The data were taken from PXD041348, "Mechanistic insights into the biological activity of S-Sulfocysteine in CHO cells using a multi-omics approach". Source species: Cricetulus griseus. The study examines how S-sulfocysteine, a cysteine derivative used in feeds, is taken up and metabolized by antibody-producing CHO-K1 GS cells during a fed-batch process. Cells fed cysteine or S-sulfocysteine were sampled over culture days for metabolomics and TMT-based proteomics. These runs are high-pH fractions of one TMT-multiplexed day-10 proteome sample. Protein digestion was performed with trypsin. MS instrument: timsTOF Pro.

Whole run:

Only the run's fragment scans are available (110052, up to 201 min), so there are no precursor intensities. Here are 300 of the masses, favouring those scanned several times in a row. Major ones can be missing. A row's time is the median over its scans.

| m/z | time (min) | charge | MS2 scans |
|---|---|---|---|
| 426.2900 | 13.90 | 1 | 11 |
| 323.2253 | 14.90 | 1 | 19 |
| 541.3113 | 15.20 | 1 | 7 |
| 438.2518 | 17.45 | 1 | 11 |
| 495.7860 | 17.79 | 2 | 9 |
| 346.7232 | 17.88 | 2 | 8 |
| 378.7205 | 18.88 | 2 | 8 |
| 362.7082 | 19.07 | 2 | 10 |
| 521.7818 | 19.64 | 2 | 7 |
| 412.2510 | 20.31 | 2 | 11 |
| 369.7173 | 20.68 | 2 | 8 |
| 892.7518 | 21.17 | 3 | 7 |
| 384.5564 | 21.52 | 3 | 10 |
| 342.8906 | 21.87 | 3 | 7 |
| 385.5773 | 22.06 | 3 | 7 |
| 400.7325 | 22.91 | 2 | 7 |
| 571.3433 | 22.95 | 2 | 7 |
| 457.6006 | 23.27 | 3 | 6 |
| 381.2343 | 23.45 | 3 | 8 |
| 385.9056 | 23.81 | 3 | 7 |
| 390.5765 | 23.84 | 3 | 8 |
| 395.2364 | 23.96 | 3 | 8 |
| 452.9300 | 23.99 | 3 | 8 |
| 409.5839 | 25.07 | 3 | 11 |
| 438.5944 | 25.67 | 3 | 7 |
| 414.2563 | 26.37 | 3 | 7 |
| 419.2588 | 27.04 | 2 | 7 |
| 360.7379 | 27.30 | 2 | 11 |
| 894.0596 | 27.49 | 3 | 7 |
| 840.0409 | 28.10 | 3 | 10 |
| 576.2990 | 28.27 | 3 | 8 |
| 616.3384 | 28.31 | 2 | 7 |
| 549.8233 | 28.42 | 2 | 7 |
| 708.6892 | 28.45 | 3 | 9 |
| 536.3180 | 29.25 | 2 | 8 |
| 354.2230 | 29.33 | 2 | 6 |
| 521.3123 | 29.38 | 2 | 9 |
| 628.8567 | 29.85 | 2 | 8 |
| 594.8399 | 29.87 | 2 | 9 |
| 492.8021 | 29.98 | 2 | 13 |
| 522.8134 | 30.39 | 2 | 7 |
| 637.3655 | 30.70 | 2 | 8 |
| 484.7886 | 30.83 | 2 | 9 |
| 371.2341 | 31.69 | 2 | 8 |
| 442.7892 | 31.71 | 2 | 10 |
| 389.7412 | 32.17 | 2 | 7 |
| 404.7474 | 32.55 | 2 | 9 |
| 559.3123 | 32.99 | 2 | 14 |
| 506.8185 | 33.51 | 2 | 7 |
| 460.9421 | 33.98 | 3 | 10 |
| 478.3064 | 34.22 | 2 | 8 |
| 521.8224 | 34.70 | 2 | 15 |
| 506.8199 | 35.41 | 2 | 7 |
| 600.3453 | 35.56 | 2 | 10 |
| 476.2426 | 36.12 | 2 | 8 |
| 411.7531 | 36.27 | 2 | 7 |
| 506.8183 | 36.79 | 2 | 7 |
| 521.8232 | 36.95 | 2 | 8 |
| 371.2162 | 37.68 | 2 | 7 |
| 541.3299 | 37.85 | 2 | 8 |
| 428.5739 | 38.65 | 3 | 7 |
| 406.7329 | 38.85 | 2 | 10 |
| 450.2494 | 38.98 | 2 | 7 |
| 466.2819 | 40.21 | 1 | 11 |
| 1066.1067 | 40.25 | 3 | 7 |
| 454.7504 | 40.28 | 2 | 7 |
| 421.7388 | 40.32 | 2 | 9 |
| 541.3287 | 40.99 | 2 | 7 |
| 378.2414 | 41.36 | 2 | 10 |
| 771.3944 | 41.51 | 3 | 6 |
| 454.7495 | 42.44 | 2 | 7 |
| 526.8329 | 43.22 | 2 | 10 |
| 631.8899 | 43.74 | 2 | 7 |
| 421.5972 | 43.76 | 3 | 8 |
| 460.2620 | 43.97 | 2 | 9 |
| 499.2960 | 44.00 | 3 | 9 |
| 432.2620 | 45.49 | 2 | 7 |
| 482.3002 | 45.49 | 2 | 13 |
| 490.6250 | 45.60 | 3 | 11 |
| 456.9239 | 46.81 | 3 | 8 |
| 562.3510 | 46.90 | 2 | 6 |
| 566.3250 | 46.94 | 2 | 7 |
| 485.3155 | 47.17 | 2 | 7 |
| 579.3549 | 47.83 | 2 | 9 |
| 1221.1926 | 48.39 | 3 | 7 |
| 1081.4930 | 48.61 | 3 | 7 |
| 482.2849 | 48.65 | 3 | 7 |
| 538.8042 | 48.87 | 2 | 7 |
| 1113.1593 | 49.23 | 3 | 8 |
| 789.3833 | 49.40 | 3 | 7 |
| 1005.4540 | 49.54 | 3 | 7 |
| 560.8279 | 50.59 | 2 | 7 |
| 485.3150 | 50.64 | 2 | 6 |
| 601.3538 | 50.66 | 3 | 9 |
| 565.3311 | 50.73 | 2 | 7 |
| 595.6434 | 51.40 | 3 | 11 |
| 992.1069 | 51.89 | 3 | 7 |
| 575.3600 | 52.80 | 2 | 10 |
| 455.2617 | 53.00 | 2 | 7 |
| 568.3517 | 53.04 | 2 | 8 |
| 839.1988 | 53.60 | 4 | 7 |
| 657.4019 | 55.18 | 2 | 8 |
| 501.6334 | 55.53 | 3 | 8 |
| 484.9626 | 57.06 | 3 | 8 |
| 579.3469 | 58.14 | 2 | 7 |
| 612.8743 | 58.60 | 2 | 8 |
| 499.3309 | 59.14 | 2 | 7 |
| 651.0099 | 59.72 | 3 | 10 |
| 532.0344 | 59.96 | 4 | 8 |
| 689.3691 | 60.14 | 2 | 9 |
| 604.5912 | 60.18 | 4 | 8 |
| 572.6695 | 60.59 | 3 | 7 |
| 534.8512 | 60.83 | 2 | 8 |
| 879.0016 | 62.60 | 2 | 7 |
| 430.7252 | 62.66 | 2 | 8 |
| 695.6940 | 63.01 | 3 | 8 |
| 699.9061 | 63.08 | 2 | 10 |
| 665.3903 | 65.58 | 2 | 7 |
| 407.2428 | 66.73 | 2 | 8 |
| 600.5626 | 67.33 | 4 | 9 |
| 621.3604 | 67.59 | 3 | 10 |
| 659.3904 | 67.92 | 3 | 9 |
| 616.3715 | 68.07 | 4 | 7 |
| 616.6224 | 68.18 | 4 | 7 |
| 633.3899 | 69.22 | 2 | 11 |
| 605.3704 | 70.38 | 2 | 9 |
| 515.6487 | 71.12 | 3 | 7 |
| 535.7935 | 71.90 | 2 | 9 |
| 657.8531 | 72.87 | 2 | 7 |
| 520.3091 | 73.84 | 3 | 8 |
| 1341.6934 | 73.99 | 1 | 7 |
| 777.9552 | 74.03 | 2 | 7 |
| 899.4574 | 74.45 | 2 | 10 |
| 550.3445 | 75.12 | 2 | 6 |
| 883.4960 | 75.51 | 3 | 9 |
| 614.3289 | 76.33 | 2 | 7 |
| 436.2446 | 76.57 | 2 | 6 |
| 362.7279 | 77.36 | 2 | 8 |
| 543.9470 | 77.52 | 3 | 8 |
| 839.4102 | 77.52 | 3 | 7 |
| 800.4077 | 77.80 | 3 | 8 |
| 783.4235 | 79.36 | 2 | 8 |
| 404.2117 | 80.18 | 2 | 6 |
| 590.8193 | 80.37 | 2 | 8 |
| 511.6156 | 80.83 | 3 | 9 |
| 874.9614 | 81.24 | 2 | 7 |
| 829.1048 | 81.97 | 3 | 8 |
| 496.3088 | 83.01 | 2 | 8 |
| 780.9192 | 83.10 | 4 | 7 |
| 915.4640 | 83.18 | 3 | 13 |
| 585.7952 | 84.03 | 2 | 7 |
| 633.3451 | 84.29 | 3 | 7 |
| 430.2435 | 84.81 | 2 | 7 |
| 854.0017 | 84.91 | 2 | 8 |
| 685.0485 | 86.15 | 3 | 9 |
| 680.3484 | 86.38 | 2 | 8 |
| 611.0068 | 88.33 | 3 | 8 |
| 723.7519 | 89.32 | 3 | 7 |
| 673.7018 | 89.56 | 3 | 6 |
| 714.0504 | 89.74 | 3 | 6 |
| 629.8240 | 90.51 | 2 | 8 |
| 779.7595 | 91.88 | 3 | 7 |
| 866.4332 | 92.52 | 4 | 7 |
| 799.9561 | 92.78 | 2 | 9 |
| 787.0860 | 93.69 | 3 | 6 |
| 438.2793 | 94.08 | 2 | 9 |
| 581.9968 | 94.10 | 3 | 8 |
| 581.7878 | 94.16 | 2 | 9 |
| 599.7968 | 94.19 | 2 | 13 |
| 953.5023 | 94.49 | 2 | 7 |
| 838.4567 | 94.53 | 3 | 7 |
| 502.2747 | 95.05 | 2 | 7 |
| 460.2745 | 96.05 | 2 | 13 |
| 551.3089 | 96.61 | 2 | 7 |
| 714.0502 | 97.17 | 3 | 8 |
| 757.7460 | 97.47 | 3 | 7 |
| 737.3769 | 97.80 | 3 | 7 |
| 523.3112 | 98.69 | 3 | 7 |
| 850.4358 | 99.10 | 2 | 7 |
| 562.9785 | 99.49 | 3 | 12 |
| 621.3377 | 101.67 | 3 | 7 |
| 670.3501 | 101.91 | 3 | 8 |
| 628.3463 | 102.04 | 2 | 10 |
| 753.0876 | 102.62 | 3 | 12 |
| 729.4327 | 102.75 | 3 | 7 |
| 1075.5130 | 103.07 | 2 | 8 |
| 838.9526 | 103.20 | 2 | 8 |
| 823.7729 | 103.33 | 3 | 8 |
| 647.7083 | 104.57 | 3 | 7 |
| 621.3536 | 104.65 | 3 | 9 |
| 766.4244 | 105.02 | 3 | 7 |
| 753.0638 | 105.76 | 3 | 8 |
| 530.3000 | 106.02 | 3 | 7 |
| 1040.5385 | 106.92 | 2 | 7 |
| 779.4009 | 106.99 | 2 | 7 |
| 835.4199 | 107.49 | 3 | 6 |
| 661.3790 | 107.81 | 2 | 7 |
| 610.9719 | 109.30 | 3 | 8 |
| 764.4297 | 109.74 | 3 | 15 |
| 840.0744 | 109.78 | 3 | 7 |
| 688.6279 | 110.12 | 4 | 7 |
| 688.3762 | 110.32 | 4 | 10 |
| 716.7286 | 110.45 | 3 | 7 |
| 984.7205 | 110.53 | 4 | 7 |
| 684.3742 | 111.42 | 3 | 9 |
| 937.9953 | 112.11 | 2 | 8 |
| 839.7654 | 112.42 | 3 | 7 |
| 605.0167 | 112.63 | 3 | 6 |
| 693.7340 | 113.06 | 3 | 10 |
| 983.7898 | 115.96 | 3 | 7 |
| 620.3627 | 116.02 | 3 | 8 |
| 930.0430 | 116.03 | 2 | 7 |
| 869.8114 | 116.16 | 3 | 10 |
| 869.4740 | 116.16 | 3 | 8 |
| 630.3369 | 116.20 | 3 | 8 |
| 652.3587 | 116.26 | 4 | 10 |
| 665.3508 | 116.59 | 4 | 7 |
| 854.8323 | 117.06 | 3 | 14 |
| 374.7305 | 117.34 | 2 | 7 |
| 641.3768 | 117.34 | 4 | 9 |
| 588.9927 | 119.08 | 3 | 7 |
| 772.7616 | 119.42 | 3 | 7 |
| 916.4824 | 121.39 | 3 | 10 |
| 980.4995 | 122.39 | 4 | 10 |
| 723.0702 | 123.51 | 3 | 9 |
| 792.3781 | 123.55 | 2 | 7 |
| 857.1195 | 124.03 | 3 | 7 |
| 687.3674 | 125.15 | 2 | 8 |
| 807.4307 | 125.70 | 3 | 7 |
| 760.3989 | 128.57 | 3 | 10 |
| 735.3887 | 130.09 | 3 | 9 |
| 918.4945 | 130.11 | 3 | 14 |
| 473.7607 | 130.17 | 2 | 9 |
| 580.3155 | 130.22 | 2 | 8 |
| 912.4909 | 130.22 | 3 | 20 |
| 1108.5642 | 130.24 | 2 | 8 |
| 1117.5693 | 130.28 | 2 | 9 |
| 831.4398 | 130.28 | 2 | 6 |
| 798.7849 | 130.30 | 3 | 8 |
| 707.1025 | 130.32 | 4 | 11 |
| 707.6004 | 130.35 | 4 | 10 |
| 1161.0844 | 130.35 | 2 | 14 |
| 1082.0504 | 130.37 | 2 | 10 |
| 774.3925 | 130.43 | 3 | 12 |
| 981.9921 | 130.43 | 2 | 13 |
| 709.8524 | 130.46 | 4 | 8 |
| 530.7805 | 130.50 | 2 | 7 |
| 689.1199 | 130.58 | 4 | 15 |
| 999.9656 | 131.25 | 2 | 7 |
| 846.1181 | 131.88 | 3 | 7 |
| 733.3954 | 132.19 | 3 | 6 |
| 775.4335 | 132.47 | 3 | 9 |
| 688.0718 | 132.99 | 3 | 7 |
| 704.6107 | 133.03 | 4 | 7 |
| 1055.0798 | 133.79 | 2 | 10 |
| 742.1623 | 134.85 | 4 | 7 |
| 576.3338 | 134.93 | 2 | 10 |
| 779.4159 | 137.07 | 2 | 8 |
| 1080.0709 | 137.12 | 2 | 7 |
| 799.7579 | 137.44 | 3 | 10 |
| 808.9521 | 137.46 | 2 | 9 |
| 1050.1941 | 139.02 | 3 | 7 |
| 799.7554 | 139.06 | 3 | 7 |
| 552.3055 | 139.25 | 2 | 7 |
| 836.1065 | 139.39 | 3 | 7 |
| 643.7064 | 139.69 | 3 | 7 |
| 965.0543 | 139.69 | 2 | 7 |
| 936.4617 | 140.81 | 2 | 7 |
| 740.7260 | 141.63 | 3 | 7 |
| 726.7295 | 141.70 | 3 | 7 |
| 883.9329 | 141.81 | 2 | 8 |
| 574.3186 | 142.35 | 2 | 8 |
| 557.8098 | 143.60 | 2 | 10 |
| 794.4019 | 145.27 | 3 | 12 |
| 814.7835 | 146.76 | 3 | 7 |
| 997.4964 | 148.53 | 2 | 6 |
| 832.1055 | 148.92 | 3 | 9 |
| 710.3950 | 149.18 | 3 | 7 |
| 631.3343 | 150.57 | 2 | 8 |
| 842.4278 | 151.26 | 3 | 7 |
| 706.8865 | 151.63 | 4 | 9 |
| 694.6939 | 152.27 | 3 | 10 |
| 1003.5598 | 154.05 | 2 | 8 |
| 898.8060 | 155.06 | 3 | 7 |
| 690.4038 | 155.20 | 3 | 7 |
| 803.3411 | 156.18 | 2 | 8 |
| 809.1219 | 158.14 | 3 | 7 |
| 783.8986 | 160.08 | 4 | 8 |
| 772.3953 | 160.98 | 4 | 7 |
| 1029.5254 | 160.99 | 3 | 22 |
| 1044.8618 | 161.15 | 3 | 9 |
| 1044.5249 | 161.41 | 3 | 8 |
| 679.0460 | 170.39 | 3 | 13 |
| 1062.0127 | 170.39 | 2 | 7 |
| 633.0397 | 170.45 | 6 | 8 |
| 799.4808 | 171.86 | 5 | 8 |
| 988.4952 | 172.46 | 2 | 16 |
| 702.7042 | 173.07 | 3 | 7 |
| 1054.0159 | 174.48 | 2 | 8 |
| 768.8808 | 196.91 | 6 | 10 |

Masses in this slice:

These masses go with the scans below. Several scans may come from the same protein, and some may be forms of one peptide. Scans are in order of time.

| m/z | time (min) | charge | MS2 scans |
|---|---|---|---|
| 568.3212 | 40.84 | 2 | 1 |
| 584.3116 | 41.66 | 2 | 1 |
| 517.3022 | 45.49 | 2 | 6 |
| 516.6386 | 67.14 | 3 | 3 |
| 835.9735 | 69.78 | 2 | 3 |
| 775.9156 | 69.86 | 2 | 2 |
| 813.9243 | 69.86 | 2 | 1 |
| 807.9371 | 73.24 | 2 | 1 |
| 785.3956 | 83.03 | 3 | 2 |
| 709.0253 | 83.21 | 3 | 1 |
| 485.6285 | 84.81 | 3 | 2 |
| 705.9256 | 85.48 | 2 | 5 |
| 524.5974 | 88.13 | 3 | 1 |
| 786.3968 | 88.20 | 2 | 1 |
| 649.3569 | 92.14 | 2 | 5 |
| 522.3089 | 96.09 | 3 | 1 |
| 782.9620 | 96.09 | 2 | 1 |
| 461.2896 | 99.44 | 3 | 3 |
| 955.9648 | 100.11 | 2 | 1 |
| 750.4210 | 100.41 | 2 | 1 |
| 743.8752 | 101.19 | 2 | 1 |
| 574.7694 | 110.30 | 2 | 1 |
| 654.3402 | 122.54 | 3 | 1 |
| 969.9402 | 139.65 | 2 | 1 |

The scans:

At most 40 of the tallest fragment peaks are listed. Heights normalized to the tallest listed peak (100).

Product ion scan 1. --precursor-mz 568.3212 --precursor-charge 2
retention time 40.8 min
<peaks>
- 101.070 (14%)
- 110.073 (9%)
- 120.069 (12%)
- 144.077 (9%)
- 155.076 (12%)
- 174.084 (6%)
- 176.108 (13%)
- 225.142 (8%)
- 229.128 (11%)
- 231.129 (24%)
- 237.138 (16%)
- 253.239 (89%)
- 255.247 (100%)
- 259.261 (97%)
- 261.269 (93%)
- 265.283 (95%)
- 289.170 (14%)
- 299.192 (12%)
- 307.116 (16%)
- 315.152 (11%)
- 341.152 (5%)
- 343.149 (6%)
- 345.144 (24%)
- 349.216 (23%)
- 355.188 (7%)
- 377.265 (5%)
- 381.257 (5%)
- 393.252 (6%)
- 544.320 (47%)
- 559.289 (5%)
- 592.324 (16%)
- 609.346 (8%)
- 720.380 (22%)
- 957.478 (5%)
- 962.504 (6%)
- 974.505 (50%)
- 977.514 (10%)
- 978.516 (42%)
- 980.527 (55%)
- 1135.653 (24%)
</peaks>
Proposed peptide: (+304.21)-ATDQLQR
How sure: high, 90%
Close rivals: none
Source protein: Syntaxin-12 (Stx12, G3H204)
Matched peaks: 544.320 -> y4 | 720.380 -> b4 | 592.324 -> b3 | 101.070 -> imm Q

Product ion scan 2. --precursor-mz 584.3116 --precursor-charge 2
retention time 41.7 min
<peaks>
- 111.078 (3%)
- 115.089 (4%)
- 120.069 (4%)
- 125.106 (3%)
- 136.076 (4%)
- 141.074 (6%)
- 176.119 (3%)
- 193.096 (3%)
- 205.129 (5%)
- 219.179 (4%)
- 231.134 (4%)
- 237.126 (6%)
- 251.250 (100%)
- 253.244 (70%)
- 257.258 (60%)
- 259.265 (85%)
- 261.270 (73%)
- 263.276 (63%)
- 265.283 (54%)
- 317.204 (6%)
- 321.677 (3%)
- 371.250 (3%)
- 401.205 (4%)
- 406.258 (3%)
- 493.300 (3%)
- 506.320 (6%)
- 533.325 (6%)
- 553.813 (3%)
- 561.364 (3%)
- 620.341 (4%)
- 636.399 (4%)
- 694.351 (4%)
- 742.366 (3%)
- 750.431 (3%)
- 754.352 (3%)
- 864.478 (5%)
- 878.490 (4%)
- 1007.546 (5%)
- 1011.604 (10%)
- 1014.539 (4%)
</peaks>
Proposed peptide: unassigned

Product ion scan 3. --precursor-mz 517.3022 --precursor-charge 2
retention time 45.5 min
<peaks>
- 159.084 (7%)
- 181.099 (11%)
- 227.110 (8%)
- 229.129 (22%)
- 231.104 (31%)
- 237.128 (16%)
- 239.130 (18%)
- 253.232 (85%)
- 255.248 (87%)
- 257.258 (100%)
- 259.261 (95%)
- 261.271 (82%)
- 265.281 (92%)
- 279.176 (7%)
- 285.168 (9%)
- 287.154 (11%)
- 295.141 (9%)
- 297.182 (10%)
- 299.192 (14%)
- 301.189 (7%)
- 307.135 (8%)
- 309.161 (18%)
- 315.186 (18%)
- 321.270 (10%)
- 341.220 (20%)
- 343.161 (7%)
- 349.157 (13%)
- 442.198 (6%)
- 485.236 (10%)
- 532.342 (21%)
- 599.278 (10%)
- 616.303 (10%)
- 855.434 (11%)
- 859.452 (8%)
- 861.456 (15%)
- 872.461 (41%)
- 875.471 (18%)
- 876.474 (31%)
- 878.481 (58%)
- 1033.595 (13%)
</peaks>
Proposed peptide: (+304.21)-IGGPTER
How sure: high, 90%
Close rivals: none
Source protein: Fumarate hydratase, mitochondrial (Fh, G3H6M5)
Matched peaks: 532.342 -> b3 | 1033.595 -> parent | 616.303 -> y6 | 485.236 -> y4-NH3 | 599.278 -> y6-NH3

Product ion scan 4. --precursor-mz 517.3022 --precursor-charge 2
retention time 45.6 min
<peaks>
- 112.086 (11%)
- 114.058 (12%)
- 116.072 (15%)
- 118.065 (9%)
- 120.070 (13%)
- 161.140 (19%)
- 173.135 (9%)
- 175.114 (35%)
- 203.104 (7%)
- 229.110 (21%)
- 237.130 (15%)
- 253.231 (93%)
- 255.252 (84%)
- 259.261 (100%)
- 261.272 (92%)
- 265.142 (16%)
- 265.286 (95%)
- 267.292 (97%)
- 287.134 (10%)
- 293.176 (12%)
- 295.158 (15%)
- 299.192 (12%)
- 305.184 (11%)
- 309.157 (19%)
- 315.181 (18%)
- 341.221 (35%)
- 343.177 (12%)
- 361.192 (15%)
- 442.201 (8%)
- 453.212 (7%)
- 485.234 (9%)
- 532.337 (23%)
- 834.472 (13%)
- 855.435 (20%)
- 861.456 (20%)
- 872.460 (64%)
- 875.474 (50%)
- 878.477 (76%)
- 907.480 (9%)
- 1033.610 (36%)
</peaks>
Proposed peptide: (+304.21)-IGGPTER
How sure: low, 60%
Close rivals: none
Source protein: Fumarate hydratase, mitochondrial (Fh, G3H6M5), if the peptide is right
Matched peaks: 532.337 -> b3 | 112.086 -> imm R-NH3 | 287.134 -> y2-NH3 | 485.234 -> y4-NH3

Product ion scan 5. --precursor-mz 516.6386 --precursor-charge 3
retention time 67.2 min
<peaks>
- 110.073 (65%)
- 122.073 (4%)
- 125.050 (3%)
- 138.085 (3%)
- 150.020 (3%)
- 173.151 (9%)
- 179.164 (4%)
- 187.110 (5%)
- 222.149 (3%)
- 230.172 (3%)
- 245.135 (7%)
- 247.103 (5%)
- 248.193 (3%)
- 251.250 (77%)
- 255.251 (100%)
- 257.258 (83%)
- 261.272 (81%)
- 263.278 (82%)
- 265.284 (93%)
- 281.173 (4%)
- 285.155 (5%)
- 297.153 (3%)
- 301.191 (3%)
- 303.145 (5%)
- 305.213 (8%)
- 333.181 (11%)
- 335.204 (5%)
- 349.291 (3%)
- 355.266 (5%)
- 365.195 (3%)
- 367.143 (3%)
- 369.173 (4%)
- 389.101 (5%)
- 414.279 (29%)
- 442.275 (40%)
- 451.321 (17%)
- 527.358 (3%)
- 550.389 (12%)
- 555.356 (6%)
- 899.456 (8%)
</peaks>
Proposed peptide: (+304.21)-HLNDDVVK(+304.21)
How sure: very high, 99%
Close rivals: none
Source protein: Caveolin (Cav1, A0A8C2MM44)
Matched peaks: 110.073 -> imm H | 442.275 -> b1 | 414.279 -> a1 | 451.321 -> y1 | 550.389 -> y2 | 899.456 -> b5 | 305.213 -> tag ion | 555.356 -> b2 | 335.204 -> b3²⁺ | 527.358 -> a2

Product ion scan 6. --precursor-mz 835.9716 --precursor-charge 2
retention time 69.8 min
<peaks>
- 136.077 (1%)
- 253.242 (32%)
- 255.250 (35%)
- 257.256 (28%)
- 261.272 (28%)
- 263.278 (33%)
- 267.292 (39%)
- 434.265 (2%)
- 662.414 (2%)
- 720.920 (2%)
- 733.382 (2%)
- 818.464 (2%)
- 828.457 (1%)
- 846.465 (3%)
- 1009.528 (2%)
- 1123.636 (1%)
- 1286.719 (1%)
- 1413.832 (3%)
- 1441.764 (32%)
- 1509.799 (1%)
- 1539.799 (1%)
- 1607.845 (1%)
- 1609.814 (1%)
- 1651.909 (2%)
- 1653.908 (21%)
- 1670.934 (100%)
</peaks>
Proposed peptide: (+304.21)-EQGNIYK(+304.21)PN
How sure: high, 90%
Close rivals: none
Source protein: Caveolin (Cav1, A0A8C2MM44)
Matched peaks: 1670.934 -> parent | 846.465 -> b5 | 1009.528 -> b6 | 733.382 -> b4 | 662.414 -> y3 | 136.077 -> imm Y | 828.457 -> b5-H2O

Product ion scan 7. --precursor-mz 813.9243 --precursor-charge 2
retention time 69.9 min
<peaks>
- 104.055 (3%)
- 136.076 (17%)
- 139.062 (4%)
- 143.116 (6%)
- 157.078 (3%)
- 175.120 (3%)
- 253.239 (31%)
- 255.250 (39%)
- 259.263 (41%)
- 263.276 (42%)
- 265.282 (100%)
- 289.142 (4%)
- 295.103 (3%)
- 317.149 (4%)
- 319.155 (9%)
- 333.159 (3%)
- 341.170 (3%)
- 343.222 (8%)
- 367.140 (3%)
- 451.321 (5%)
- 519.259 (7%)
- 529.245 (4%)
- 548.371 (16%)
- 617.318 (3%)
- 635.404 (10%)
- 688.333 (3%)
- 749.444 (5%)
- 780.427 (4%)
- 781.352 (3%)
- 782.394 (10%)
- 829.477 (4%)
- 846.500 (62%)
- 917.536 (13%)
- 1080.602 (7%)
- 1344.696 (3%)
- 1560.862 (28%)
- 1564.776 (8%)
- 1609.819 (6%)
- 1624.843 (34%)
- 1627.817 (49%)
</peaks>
Proposed peptide: none found

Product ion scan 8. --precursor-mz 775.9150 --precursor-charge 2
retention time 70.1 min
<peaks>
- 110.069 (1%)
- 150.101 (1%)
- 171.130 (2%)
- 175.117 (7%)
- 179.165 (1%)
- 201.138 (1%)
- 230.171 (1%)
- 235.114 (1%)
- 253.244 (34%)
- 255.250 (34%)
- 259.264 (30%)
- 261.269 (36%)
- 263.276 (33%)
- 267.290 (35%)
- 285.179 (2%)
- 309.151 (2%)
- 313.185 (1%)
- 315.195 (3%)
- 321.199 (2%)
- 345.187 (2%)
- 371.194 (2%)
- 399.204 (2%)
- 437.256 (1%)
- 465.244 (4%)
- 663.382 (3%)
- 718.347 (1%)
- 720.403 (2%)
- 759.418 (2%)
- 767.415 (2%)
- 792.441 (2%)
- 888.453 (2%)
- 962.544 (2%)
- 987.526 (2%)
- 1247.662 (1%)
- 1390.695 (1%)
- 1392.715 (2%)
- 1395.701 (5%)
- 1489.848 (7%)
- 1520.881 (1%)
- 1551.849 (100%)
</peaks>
Proposed peptide: (+304.21)-C(+57.02)VVGIQANTER
How sure: high, 90%
Close rivals: none
Source protein: Fumarate hydratase, mitochondrial (Fh, G3H6M5)
Matched peaks: 175.117 -> y1 | 465.244 -> b1 | 663.382 -> b3 | 720.403 -> b4 | 888.453 -> y8 | 987.526 -> y9 | 718.347 -> y6 | 1247.662 -> b9

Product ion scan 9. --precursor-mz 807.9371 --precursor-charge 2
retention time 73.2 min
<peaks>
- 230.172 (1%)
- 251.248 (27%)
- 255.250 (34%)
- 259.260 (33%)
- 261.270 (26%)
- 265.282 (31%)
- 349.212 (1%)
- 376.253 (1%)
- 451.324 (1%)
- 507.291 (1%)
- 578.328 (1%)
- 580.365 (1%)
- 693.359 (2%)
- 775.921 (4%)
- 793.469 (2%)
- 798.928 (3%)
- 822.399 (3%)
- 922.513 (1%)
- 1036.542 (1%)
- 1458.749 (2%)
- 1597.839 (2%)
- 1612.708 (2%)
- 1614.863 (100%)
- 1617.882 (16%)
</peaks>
Proposed peptide: (+304.21)-AMADEVNEK(+304.21)
How sure: high, 90%
Close rivals: none
Source protein: Caveolin (Cav1, A0A8C2MM44)
Matched peaks: 1614.863 -> parent | 798.928 -> parent-H2O²⁺ | 822.399 -> b5 | 693.359 -> b4 | 793.469 -> y4 | 507.291 -> b2 | 376.253 -> b1 | 580.365 -> y2 | 451.324 -> y1 | 578.328 -> b3 | 922.513 -> y5

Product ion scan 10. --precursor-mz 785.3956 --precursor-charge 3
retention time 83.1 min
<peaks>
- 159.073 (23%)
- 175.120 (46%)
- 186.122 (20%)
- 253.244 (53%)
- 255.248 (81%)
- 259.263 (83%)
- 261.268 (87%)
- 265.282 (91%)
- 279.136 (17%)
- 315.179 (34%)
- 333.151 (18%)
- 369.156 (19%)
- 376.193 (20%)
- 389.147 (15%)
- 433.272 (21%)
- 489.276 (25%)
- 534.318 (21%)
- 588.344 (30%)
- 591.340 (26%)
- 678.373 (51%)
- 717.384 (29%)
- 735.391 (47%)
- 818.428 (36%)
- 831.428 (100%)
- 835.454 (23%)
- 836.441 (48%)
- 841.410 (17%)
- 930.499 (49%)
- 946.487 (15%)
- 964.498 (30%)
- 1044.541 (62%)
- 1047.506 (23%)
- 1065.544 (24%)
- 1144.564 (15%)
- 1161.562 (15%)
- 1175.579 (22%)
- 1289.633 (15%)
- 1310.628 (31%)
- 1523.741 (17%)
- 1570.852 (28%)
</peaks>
Proposed peptide: (+304.21)-QTGSGTQTNMNVNEVISNR
How sure: very high, 99%
Close rivals: none
Source protein: Fumarate hydratase, mitochondrial (Fh, G3H6M5)
Matched peaks: 831.428 -> y7 | 1044.541 -> y9 | 678.373 -> b4 | 930.499 -> y8 | 836.441 -> b6 | 735.391 -> b5 | 175.120 -> y1 | 818.428 -> b6-H2O | 1310.628 -> b10 | 588.344 -> y5 | 964.498 -> b7 | 717.384 -> y6 | 591.340 -> b3 | 489.276 -> y4 | 1065.544 -> b8 | 1175.579 -> y10 | 433.272 -> b1 | 534.318 -> b2 | 376.193 -> y3 | 1523.741 -> b12 | 946.487 -> b7-H2O | 1289.633 -> y11

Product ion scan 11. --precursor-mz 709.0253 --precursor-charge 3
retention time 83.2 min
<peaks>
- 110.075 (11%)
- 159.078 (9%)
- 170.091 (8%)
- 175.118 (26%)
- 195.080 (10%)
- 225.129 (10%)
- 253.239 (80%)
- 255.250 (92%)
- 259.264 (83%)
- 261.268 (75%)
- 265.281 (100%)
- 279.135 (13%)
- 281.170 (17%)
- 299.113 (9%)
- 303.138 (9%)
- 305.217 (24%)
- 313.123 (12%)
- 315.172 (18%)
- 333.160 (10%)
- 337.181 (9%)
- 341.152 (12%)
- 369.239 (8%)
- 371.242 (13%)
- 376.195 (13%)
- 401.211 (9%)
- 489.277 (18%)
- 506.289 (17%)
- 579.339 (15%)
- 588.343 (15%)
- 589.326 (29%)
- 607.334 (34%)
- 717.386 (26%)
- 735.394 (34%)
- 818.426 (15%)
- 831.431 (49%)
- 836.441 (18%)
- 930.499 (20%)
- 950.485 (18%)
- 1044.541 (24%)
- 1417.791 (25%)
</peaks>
Relative to scan 10, this peptide measures about 229.11 Da lighter. Shared peaks include scan 10's y1, y3, y4, y5, y6, y7, y8 and y9. Shifted by that mass: that scan's b5 to 506.289 (b3 here), b6 to 607.334 (b4 here), b7 to 735.394 (b5 here), b8 to 836.441 (b6 here).
Proposed peptide: (+304.21)-GSGTQTNMNVNEVISNR
How sure: very high, 99%
Close rivals: none
Source protein: Fumarate hydratase, mitochondrial (Fh, G3H6M5)
Matched peaks: 831.431 -> y7 | 735.394 -> b5 | 607.334 -> b4 | 589.326 -> b4-H2O | 175.118 -> y1 | 717.386 -> y6 | 1044.541 -> y9 | 930.499 -> y8 | 950.485 -> b7 | 489.277 -> y4 | 836.441 -> b6 | 506.289 -> b3 | 588.343 -> y5 | 818.426 -> b6-H2O | 579.339 -> a4 | 376.195 -> y3

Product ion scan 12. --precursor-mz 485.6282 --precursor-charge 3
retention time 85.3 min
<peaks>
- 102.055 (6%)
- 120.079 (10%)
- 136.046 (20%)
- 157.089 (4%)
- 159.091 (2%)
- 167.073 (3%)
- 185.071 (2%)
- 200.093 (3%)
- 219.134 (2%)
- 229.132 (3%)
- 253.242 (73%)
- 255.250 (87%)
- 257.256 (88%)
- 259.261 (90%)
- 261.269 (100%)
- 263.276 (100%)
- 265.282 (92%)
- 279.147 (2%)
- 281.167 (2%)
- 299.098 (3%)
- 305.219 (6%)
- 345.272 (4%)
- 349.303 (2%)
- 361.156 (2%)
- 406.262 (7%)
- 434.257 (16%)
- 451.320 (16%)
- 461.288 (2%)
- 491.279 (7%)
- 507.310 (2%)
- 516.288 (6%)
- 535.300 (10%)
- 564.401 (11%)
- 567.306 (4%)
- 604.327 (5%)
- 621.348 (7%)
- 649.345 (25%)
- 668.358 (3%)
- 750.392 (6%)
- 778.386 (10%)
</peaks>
Proposed peptide: (+304.21)-ETNELLK(+304.21)
How sure: high, 90%
Close rivals: none
Source protein: Syntaxin-12 (Stx12, G3H204)
Matched peaks: 649.345 -> b3 | 434.257 -> b1 | 451.320 -> y1 | 564.401 -> y2 | 535.300 -> b2 | 778.386 -> b4 | 406.262 -> a1 | 621.348 -> a3 | 750.392 -> a4 | 102.055 -> imm E | 507.310 -> a2

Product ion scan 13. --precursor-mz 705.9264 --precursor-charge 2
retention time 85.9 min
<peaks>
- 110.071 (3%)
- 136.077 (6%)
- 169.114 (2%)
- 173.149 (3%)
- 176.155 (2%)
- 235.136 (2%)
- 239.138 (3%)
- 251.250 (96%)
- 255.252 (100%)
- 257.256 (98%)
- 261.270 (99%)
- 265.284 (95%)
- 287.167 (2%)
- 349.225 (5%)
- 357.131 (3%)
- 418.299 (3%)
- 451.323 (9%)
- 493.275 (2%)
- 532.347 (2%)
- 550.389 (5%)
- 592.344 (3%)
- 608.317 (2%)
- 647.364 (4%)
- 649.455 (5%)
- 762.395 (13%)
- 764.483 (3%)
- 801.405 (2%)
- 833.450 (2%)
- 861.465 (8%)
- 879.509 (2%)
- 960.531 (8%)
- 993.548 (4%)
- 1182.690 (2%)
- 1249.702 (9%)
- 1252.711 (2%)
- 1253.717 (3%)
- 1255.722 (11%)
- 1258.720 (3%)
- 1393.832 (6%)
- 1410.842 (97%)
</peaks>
Relative to scan 5, the neutral mass is about 137.06 Da lighter. Shared peaks include that scan's y1 and y2. Moved by the same mass: that scan's b2 to 418.299 (b1 here), b5 to 762.395 (b4 here).
Proposed peptide: (+304.21)-LNDDVVK(+304.21)
How sure: high, 90%
Close rivals: none
Source protein: Caveolin (Cav1, A0A8C2MM44)
Matched peaks: 1410.842 -> parent | 762.395 -> b4 | 451.323 -> y1 | 861.465 -> b5 | 960.531 -> b6 | 649.455 -> y3 | 550.389 -> y2 | 647.364 -> b3 | 993.548 -> y6 | 418.299 -> b1 | 764.483 -> y4 | 879.509 -> y5 | 532.347 -> b2

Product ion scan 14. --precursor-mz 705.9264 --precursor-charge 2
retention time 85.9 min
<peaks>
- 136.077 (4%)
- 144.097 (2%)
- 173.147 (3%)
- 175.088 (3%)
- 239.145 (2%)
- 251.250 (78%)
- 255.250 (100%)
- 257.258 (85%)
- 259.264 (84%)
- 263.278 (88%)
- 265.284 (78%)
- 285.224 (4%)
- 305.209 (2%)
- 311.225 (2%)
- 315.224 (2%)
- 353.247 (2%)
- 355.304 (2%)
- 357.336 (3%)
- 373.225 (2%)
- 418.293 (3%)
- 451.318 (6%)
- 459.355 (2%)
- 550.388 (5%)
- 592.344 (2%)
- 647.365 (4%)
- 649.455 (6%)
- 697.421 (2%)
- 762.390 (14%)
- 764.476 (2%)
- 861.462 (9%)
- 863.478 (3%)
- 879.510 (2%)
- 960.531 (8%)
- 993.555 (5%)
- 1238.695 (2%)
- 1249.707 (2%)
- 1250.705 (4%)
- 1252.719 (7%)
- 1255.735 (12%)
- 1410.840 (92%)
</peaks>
The same precursor as scan 13 and at about the same time. Recurring here: that scan's b5, b6, y1, y2, y3, y4, y5 and y6.
Proposed peptide: (+304.21)-LNDDVVK(+304.21)
How sure: high, 90%
Close rivals: none
Source protein: Caveolin (Cav1, A0A8C2MM44)
Matched peaks: 1410.840 -> parent | 762.390 -> b4 | 861.462 -> b5 | 960.531 -> b6 | 649.455 -> y3 | 451.318 -> y1 | 993.555 -> y6 | 550.388 -> y2 | 647.365 -> b3 | 418.293 -> b1 | 879.510 -> y5 | 764.476 -> y4

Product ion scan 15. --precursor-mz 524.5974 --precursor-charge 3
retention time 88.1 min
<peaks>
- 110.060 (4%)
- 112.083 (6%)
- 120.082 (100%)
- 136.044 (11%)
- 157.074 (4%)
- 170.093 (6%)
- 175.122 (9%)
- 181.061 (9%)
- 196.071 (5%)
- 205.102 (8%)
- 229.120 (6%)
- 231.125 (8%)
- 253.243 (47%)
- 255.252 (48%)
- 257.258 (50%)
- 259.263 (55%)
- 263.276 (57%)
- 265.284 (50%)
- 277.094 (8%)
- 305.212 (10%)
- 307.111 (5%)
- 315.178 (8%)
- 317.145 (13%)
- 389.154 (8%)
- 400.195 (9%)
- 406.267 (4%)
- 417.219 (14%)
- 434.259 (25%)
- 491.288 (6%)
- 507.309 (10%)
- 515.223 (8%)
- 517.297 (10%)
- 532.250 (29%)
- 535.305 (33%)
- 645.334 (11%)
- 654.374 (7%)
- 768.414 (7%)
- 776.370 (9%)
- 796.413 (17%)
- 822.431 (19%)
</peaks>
Proposed peptide: (+304.21)-ETFNMIDQNR
How sure: very high, 99%
Close rivals: none
Source protein: Myosin regulatory light polypeptide 9 (LOC100773545, A0A3L7ICE3)
Matched peaks: 120.082 -> imm F | 535.305 -> b2 | 532.250 -> y4 | 434.259 -> b1 | 796.413 -> b4 | 417.219 -> y3 | 645.334 -> y5 | 517.297 -> b2-H2O | 507.309 -> a2 | 400.195 -> y3-NH3 | 776.370 -> y6 | 175.122 -> y1 | 515.223 -> y4-NH3 | 654.374 -> a3 | 406.267 -> a1

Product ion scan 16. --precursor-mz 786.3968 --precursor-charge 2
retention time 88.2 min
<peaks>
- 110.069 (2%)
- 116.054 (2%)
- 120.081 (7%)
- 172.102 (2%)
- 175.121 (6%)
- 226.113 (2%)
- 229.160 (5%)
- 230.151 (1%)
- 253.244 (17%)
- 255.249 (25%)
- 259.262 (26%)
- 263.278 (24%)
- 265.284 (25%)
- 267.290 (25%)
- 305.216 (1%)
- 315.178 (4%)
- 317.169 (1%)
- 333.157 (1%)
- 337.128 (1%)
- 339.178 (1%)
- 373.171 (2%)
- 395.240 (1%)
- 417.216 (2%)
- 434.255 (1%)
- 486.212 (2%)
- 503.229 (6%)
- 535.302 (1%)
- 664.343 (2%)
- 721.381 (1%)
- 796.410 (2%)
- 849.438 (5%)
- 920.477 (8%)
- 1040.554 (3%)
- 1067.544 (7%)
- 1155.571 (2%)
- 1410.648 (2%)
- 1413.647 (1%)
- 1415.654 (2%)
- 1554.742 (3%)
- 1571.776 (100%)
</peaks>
Same neutral mass as scan 15, at another charge and at about the same time. The peaks in common include scan 15's b1, b2, b4, y1 and y3.
Proposed peptide: (+304.21)-ETFNMIDQNR
How sure: high, 90%
Close rivals: none
Source protein: Myosin regulatory light polypeptide 9 (LOC100773545, A0A3L7ICE3)
Matched peaks: 1571.776 -> parent | 120.081 -> imm F | 175.121 -> y1 | 1040.554 -> b6 | 1155.571 -> b7 | 796.410 -> b4 | 417.216 -> y3 | 434.255 -> b1 | 535.302 -> b2

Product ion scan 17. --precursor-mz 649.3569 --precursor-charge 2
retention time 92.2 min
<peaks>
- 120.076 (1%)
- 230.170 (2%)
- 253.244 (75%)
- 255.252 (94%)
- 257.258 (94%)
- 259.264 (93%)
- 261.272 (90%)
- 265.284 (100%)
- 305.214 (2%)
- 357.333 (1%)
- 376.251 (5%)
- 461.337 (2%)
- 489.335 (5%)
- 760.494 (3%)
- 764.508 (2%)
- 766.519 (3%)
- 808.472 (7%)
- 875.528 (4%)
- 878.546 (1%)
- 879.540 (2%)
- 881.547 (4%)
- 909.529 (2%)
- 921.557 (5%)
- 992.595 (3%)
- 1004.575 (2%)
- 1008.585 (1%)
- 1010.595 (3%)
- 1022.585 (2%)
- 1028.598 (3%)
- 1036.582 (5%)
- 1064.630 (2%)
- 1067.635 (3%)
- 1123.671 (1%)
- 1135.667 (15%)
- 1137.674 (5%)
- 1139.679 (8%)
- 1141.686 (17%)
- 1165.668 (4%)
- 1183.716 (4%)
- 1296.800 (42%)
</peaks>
Proposed peptide: unknown

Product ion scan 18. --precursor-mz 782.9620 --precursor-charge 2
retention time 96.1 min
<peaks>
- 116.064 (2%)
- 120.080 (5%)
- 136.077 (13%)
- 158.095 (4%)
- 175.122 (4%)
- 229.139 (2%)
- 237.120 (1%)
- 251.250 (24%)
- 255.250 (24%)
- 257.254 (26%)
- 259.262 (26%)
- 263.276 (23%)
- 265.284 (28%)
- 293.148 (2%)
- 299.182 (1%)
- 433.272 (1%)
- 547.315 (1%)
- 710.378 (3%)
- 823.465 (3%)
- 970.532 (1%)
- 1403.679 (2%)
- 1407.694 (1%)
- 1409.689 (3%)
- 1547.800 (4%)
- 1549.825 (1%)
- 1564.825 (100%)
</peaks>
Proposed peptide: (+304.21)-DAPLQDIGK(+304.21)
How sure: low, 60%
Close rivals: none
Source protein: RNA-binding protein NOB1 (H671_3g9706, A0A061IF32), if the peptide is right
Matched peaks: -

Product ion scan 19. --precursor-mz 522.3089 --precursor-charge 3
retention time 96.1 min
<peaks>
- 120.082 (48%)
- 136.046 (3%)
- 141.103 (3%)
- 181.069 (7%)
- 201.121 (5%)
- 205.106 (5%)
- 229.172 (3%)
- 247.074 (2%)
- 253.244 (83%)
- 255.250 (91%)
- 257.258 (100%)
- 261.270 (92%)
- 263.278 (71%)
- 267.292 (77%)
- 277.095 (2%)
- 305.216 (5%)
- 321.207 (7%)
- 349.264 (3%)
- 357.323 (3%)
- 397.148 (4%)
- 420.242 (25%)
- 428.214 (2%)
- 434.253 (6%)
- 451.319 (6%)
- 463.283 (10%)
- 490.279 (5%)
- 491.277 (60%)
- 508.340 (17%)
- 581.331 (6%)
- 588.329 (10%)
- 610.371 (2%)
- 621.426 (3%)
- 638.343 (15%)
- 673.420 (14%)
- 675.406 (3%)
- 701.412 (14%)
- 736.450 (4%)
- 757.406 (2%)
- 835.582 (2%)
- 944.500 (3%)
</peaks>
Proposed peptide: (+304.21)-DAPLQDIGK(+304.21)
How sure: very high, 99%
Close rivals: none
Source protein: RNA-binding protein NOB1 (H671_3g9706, A0A061IF32)
Matched peaks: 491.277 -> b2 | 420.242 -> b1 | 508.340 -> y2 | 701.412 -> b4 | 673.420 -> a4 | 588.329 -> b3 | 463.283 -> a2 | 451.319 -> y1 | 305.216 -> tag ion | 736.450 -> y4 | 944.500 -> b6 | 621.426 -> y3

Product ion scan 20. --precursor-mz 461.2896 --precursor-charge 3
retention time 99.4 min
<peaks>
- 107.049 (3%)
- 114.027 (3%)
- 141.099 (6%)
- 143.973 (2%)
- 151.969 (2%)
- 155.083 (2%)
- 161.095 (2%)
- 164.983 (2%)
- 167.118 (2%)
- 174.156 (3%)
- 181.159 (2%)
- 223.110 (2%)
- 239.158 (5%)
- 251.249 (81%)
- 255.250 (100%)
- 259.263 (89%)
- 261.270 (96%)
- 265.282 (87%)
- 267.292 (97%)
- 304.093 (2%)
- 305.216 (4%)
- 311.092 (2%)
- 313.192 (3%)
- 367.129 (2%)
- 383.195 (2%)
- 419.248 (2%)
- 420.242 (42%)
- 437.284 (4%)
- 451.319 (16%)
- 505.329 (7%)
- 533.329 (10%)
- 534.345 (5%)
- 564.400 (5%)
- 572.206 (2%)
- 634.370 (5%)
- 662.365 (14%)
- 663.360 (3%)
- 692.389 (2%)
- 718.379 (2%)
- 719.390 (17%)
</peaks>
Proposed peptide: (+304.21)-DIEGVIK(+304.21)
How sure: high, 85%
Close rivals: (+304.21)-DLEGVLK(+304.21) - very low, 10%
Source protein: Uridine-cytidine kinase (Uckl1, A0A9J7JSL3)
Matched peaks, taking the likeliest candidate: 420.242 -> b1 | 719.390 -> b4 | 451.319 -> y1 | 662.365 -> b3 | 533.329 -> b2 | 505.329 -> a2 | 564.400 -> y2 | 634.370 -> a3 | 305.216 -> tag ion

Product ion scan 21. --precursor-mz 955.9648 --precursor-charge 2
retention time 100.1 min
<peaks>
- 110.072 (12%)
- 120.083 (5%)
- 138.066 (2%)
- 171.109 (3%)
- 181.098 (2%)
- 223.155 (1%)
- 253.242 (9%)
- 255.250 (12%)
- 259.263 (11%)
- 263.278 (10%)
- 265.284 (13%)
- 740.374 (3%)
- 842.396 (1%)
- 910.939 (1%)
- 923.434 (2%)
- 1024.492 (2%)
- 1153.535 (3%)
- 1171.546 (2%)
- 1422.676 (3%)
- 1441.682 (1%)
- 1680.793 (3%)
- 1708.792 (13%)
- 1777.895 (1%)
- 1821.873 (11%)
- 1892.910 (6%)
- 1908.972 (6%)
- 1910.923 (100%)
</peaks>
Proposed peptide: (+304.21)-SQSSNDTFPTAMHIA
How sure: high, 90%
Close rivals: none
Source protein: Fumarate hydratase, mitochondrial (Fh, G3H6M5)
Matched peaks: 1910.923 -> parent | 1708.792 -> b13 | 110.072 -> imm H | 1821.873 -> b14 | 120.083 -> imm F | 1680.793 -> a13 | 740.374 -> y7 | 1153.535 -> b8-H2O | 1422.676 -> b11-H2O | 1024.492 -> b7 | 923.434 -> b6 | 1171.546 -> b8

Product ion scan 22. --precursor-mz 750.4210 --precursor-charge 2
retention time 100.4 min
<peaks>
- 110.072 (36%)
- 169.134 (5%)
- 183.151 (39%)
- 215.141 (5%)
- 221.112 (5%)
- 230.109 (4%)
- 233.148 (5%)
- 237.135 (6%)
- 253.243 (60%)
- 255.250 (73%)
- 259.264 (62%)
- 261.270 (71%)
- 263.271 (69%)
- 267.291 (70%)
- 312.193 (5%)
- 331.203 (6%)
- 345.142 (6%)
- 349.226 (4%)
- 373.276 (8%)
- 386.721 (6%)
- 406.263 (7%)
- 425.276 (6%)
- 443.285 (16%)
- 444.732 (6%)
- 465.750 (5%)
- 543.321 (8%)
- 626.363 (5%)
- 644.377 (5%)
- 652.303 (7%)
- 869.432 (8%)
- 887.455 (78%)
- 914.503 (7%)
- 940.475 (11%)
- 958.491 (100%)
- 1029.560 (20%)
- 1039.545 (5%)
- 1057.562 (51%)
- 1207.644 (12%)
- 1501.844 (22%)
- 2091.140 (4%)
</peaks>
Proposed peptide: (+304.21)-THTQDAVPLTL
How sure: very high, 99%
Close rivals: none
Source protein: Fumarate hydratase, mitochondrial (Fh, G3H6M5)
Matched peaks: 958.491 -> b6 | 887.455 -> b5 | 1057.562 -> b7 | 110.072 -> imm H | 1029.560 -> a7 | 443.285 -> y4 | 940.475 -> b6-H2O | 543.321 -> b2 | 406.263 -> b1 | 345.142 -> int(TQD) | 425.276 -> y4-H2O | 312.193 -> int(PLT) | 215.141 -> y2-H2O | 626.363 -> b3-H2O | 644.377 -> b3 | 1039.545 -> b7-H2O | 233.148 -> y2

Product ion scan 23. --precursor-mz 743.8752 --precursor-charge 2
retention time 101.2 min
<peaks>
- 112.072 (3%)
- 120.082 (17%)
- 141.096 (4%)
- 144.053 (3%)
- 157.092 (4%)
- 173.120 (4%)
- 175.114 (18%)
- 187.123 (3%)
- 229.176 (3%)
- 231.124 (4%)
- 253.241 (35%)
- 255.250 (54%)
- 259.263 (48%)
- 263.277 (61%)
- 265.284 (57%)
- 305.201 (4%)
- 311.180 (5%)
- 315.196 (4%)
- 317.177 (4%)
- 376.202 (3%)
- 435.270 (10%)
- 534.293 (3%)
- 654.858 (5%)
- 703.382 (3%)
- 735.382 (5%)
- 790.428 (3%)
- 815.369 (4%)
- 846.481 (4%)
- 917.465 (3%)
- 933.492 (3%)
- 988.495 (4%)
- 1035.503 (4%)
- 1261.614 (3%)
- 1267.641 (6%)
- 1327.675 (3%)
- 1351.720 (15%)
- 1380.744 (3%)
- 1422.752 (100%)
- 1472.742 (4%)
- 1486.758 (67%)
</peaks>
Proposed peptide: no confident match

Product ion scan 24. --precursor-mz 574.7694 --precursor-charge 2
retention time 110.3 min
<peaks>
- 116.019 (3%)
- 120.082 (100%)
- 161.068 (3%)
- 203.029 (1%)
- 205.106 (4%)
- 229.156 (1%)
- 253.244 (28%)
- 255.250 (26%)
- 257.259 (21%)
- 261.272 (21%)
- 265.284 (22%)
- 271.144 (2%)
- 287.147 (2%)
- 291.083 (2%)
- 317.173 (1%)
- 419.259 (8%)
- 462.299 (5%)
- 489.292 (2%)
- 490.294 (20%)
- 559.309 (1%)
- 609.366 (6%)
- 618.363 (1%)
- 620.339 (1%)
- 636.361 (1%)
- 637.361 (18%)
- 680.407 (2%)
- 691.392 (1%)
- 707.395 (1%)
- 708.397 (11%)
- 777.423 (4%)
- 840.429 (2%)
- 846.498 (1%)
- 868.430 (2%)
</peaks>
Proposed peptide: (+304.21)-NAFAC(+57.02)FD
How sure: high, 95%
Close rivals: none
Source protein: Myosin regulatory light polypeptide 9 (LOC100773545, A0A3L7ICE3)
Matched peaks: 120.082 -> imm F | 490.294 -> b2 | 637.361 -> b3 | 708.397 -> b4 | 419.259 -> b1 | 609.366 -> a3 | 462.299 -> a2 | 680.407 -> a4 | 868.430 -> b5 | 840.429 -> a5 | 620.339 -> b3-NH3

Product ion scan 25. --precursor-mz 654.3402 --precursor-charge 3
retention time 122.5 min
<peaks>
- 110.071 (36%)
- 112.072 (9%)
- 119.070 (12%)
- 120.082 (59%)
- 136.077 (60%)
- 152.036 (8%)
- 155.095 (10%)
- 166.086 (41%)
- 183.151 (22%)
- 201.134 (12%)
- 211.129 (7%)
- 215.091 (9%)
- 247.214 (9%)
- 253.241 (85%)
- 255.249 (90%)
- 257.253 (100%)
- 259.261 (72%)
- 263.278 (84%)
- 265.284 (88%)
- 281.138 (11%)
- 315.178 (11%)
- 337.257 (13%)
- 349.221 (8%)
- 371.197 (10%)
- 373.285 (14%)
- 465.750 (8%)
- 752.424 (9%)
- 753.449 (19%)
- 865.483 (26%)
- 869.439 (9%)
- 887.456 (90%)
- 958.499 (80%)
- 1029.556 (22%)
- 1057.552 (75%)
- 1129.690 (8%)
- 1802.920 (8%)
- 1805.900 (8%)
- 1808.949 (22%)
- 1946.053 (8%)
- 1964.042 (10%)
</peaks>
Proposed peptide: (+304.21)-THTQDAVPLTLGQEF
How sure: low, 40%
Close rivals: none
Source protein: Fumarate hydratase, mitochondrial (Fh, G3H6M5), if the peptide is right
Matched peaks: 887.456 -> b5 | 958.499 -> b6 | 1057.552 -> b7 | 120.082 -> imm F | 166.086 -> y1 | 110.071 -> imm H | 869.439 -> b5-H2O

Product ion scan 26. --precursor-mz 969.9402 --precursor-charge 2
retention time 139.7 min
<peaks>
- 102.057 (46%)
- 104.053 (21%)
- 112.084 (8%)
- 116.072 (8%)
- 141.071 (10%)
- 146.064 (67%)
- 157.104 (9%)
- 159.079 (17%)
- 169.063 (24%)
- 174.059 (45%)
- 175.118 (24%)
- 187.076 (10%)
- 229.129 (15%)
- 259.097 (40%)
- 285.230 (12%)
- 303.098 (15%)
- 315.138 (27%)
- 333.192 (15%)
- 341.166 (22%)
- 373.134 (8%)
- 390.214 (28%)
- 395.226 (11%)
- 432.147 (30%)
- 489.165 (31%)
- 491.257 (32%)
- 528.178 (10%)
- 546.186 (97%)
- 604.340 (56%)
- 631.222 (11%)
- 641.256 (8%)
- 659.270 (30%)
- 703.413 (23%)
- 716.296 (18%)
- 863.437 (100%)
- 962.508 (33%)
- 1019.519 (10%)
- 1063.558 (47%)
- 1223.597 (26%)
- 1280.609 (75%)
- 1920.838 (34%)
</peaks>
Proposed peptide: (+42.01)-MEEGGLGC(+57.02)TVC(+57.02)VLTGASR
How sure: very high, 99%
Close rivals: none
Source protein: Sepiapterin reductase (Spr, A0A8C2LYB3)
Matched peaks: 863.437 -> y8 | 546.186 -> b5 | 1280.609 -> y12 | 146.064 -> a1 | 604.340 -> y6 | 1063.558 -> y10 | 174.059 -> b1 | 962.508 -> y9 | 491.257 -> y5 | 489.165 -> b4 | 659.270 -> b6 | 432.147 -> b3 | 390.214 -> y4 | 1223.597 -> y11 | 175.118 -> y1 | 703.413 -> y7 | 104.053 -> imm M | 716.296 -> b7 | 303.098 -> b2 | 333.192 -> y3 | 528.178 -> b5-H2O | 641.256 -> b6-H2O | 373.134 -> int(EEGG)

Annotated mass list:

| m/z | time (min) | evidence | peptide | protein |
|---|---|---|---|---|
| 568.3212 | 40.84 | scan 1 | (+304.21)-ATDQLQR | Stx12 |
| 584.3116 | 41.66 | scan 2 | no label | - |
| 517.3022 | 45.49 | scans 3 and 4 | (+304.21)-IGGPTER | Fumarate hydratase, mitochondrial (G3H6M5) |
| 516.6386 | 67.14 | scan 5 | (+304.21)-HLNDDVVK(+304.21) | Cav1 |
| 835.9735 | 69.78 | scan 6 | (+304.21)-EQGNIYK(+304.21)PN | Cav1 |
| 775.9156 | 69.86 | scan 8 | (+304.21)-C(+57.02)VVGIQANTER | Fumarate hydratase, mitochondrial (G3H6M5) |
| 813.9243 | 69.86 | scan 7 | no label | - |
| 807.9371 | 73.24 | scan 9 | (+304.21)-AMADEVNEK(+304.21) | Cav1 |
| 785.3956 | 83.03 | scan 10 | (+304.21)-QTGSGTQTNMNVNEVISNR | Fumarate hydratase, mitochondrial (G3H6M5) |
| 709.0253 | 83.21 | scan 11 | (+304.21)-GSGTQTNMNVNEVISNR | Fumarate hydratase, mitochondrial (G3H6M5) |
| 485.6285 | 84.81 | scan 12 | (+304.21)-ETNELLK(+304.21) | Stx12 |
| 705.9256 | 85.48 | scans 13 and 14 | (+304.21)-LNDDVVK(+304.21) | Cav1 |
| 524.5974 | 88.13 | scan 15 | (+304.21)-ETFNMIDQNR | Myosin regulatory light polypeptide 9 (A0A3L7ICE3) |
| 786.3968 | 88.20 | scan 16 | (+304.21)-ETFNMIDQNR | Myosin regulatory light polypeptide 9 (A0A3L7ICE3) |
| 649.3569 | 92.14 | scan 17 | no label | - |
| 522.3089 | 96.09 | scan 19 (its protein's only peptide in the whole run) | (+304.21)-DAPLQDIGK(+304.21) | RNA-binding protein NOB1 (A0A061IF32) (rests on one peptide) |
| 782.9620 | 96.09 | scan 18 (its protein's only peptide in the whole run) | (+304.21)-DAPLQDIGK(+304.21) (uncertain) | RNA-binding protein NOB1 (A0A061IF32), if the peptide is right (rests on one peptide) |
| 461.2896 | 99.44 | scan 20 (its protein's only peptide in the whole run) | (+304.21)-DIEGVIK(+304.21) | Uckl1 (rests on one peptide) |
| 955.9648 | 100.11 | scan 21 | (+304.21)-SQSSNDTFPTAMHIA | Fumarate hydratase, mitochondrial (G3H6M5) |
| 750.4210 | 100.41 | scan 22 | (+304.21)-THTQDAVPLTL | Fumarate hydratase, mitochondrial (G3H6M5) |
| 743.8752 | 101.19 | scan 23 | no label | - |
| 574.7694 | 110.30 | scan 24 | (+304.21)-NAFAC(+57.02)FD | Myosin regulatory light polypeptide 9 (A0A3L7ICE3) |
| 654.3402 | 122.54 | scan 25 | (+304.21)-THTQDAVPLTLGQEF (only a guess) | Fumarate hydratase, mitochondrial (G3H6M5), if the peptide is right |
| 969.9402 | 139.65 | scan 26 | (+42.01)-MEEGGLGC(+57.02)TVC(+57.02)VLTGASR | Spr |

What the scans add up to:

- Scans 1 and 12: 2 peptides of Syntaxin-12 (Stx12, G3H204). These scans cover residues 76-82 and 233-239 of its 274 residues.
- Scans 3, 8, 10, 11, 21 and 22: 6 peptides of Fumarate hydratase, mitochondrial (Fh, G3H6M5). These scans cover residues 78-84, 139-157, 181-195, 231-241 and 431-441 of its 507 residues. Scans 4 and 25 may belong here too.
- Scans 5, 6, 9, 13 and 14: 4 peptides of Caveolin (Cav1, A0A8C2MM44). These scans cover residues 20-28, 31-39 and 58-65 of its 178 residues.
- Scans 15, 16 and 24: 2 peptides of Myosin regulatory light polypeptide 9 (LOC100773545, A0A3L7ICE3). These scans cover residues 36-45 and 105-111 of its 172 residues.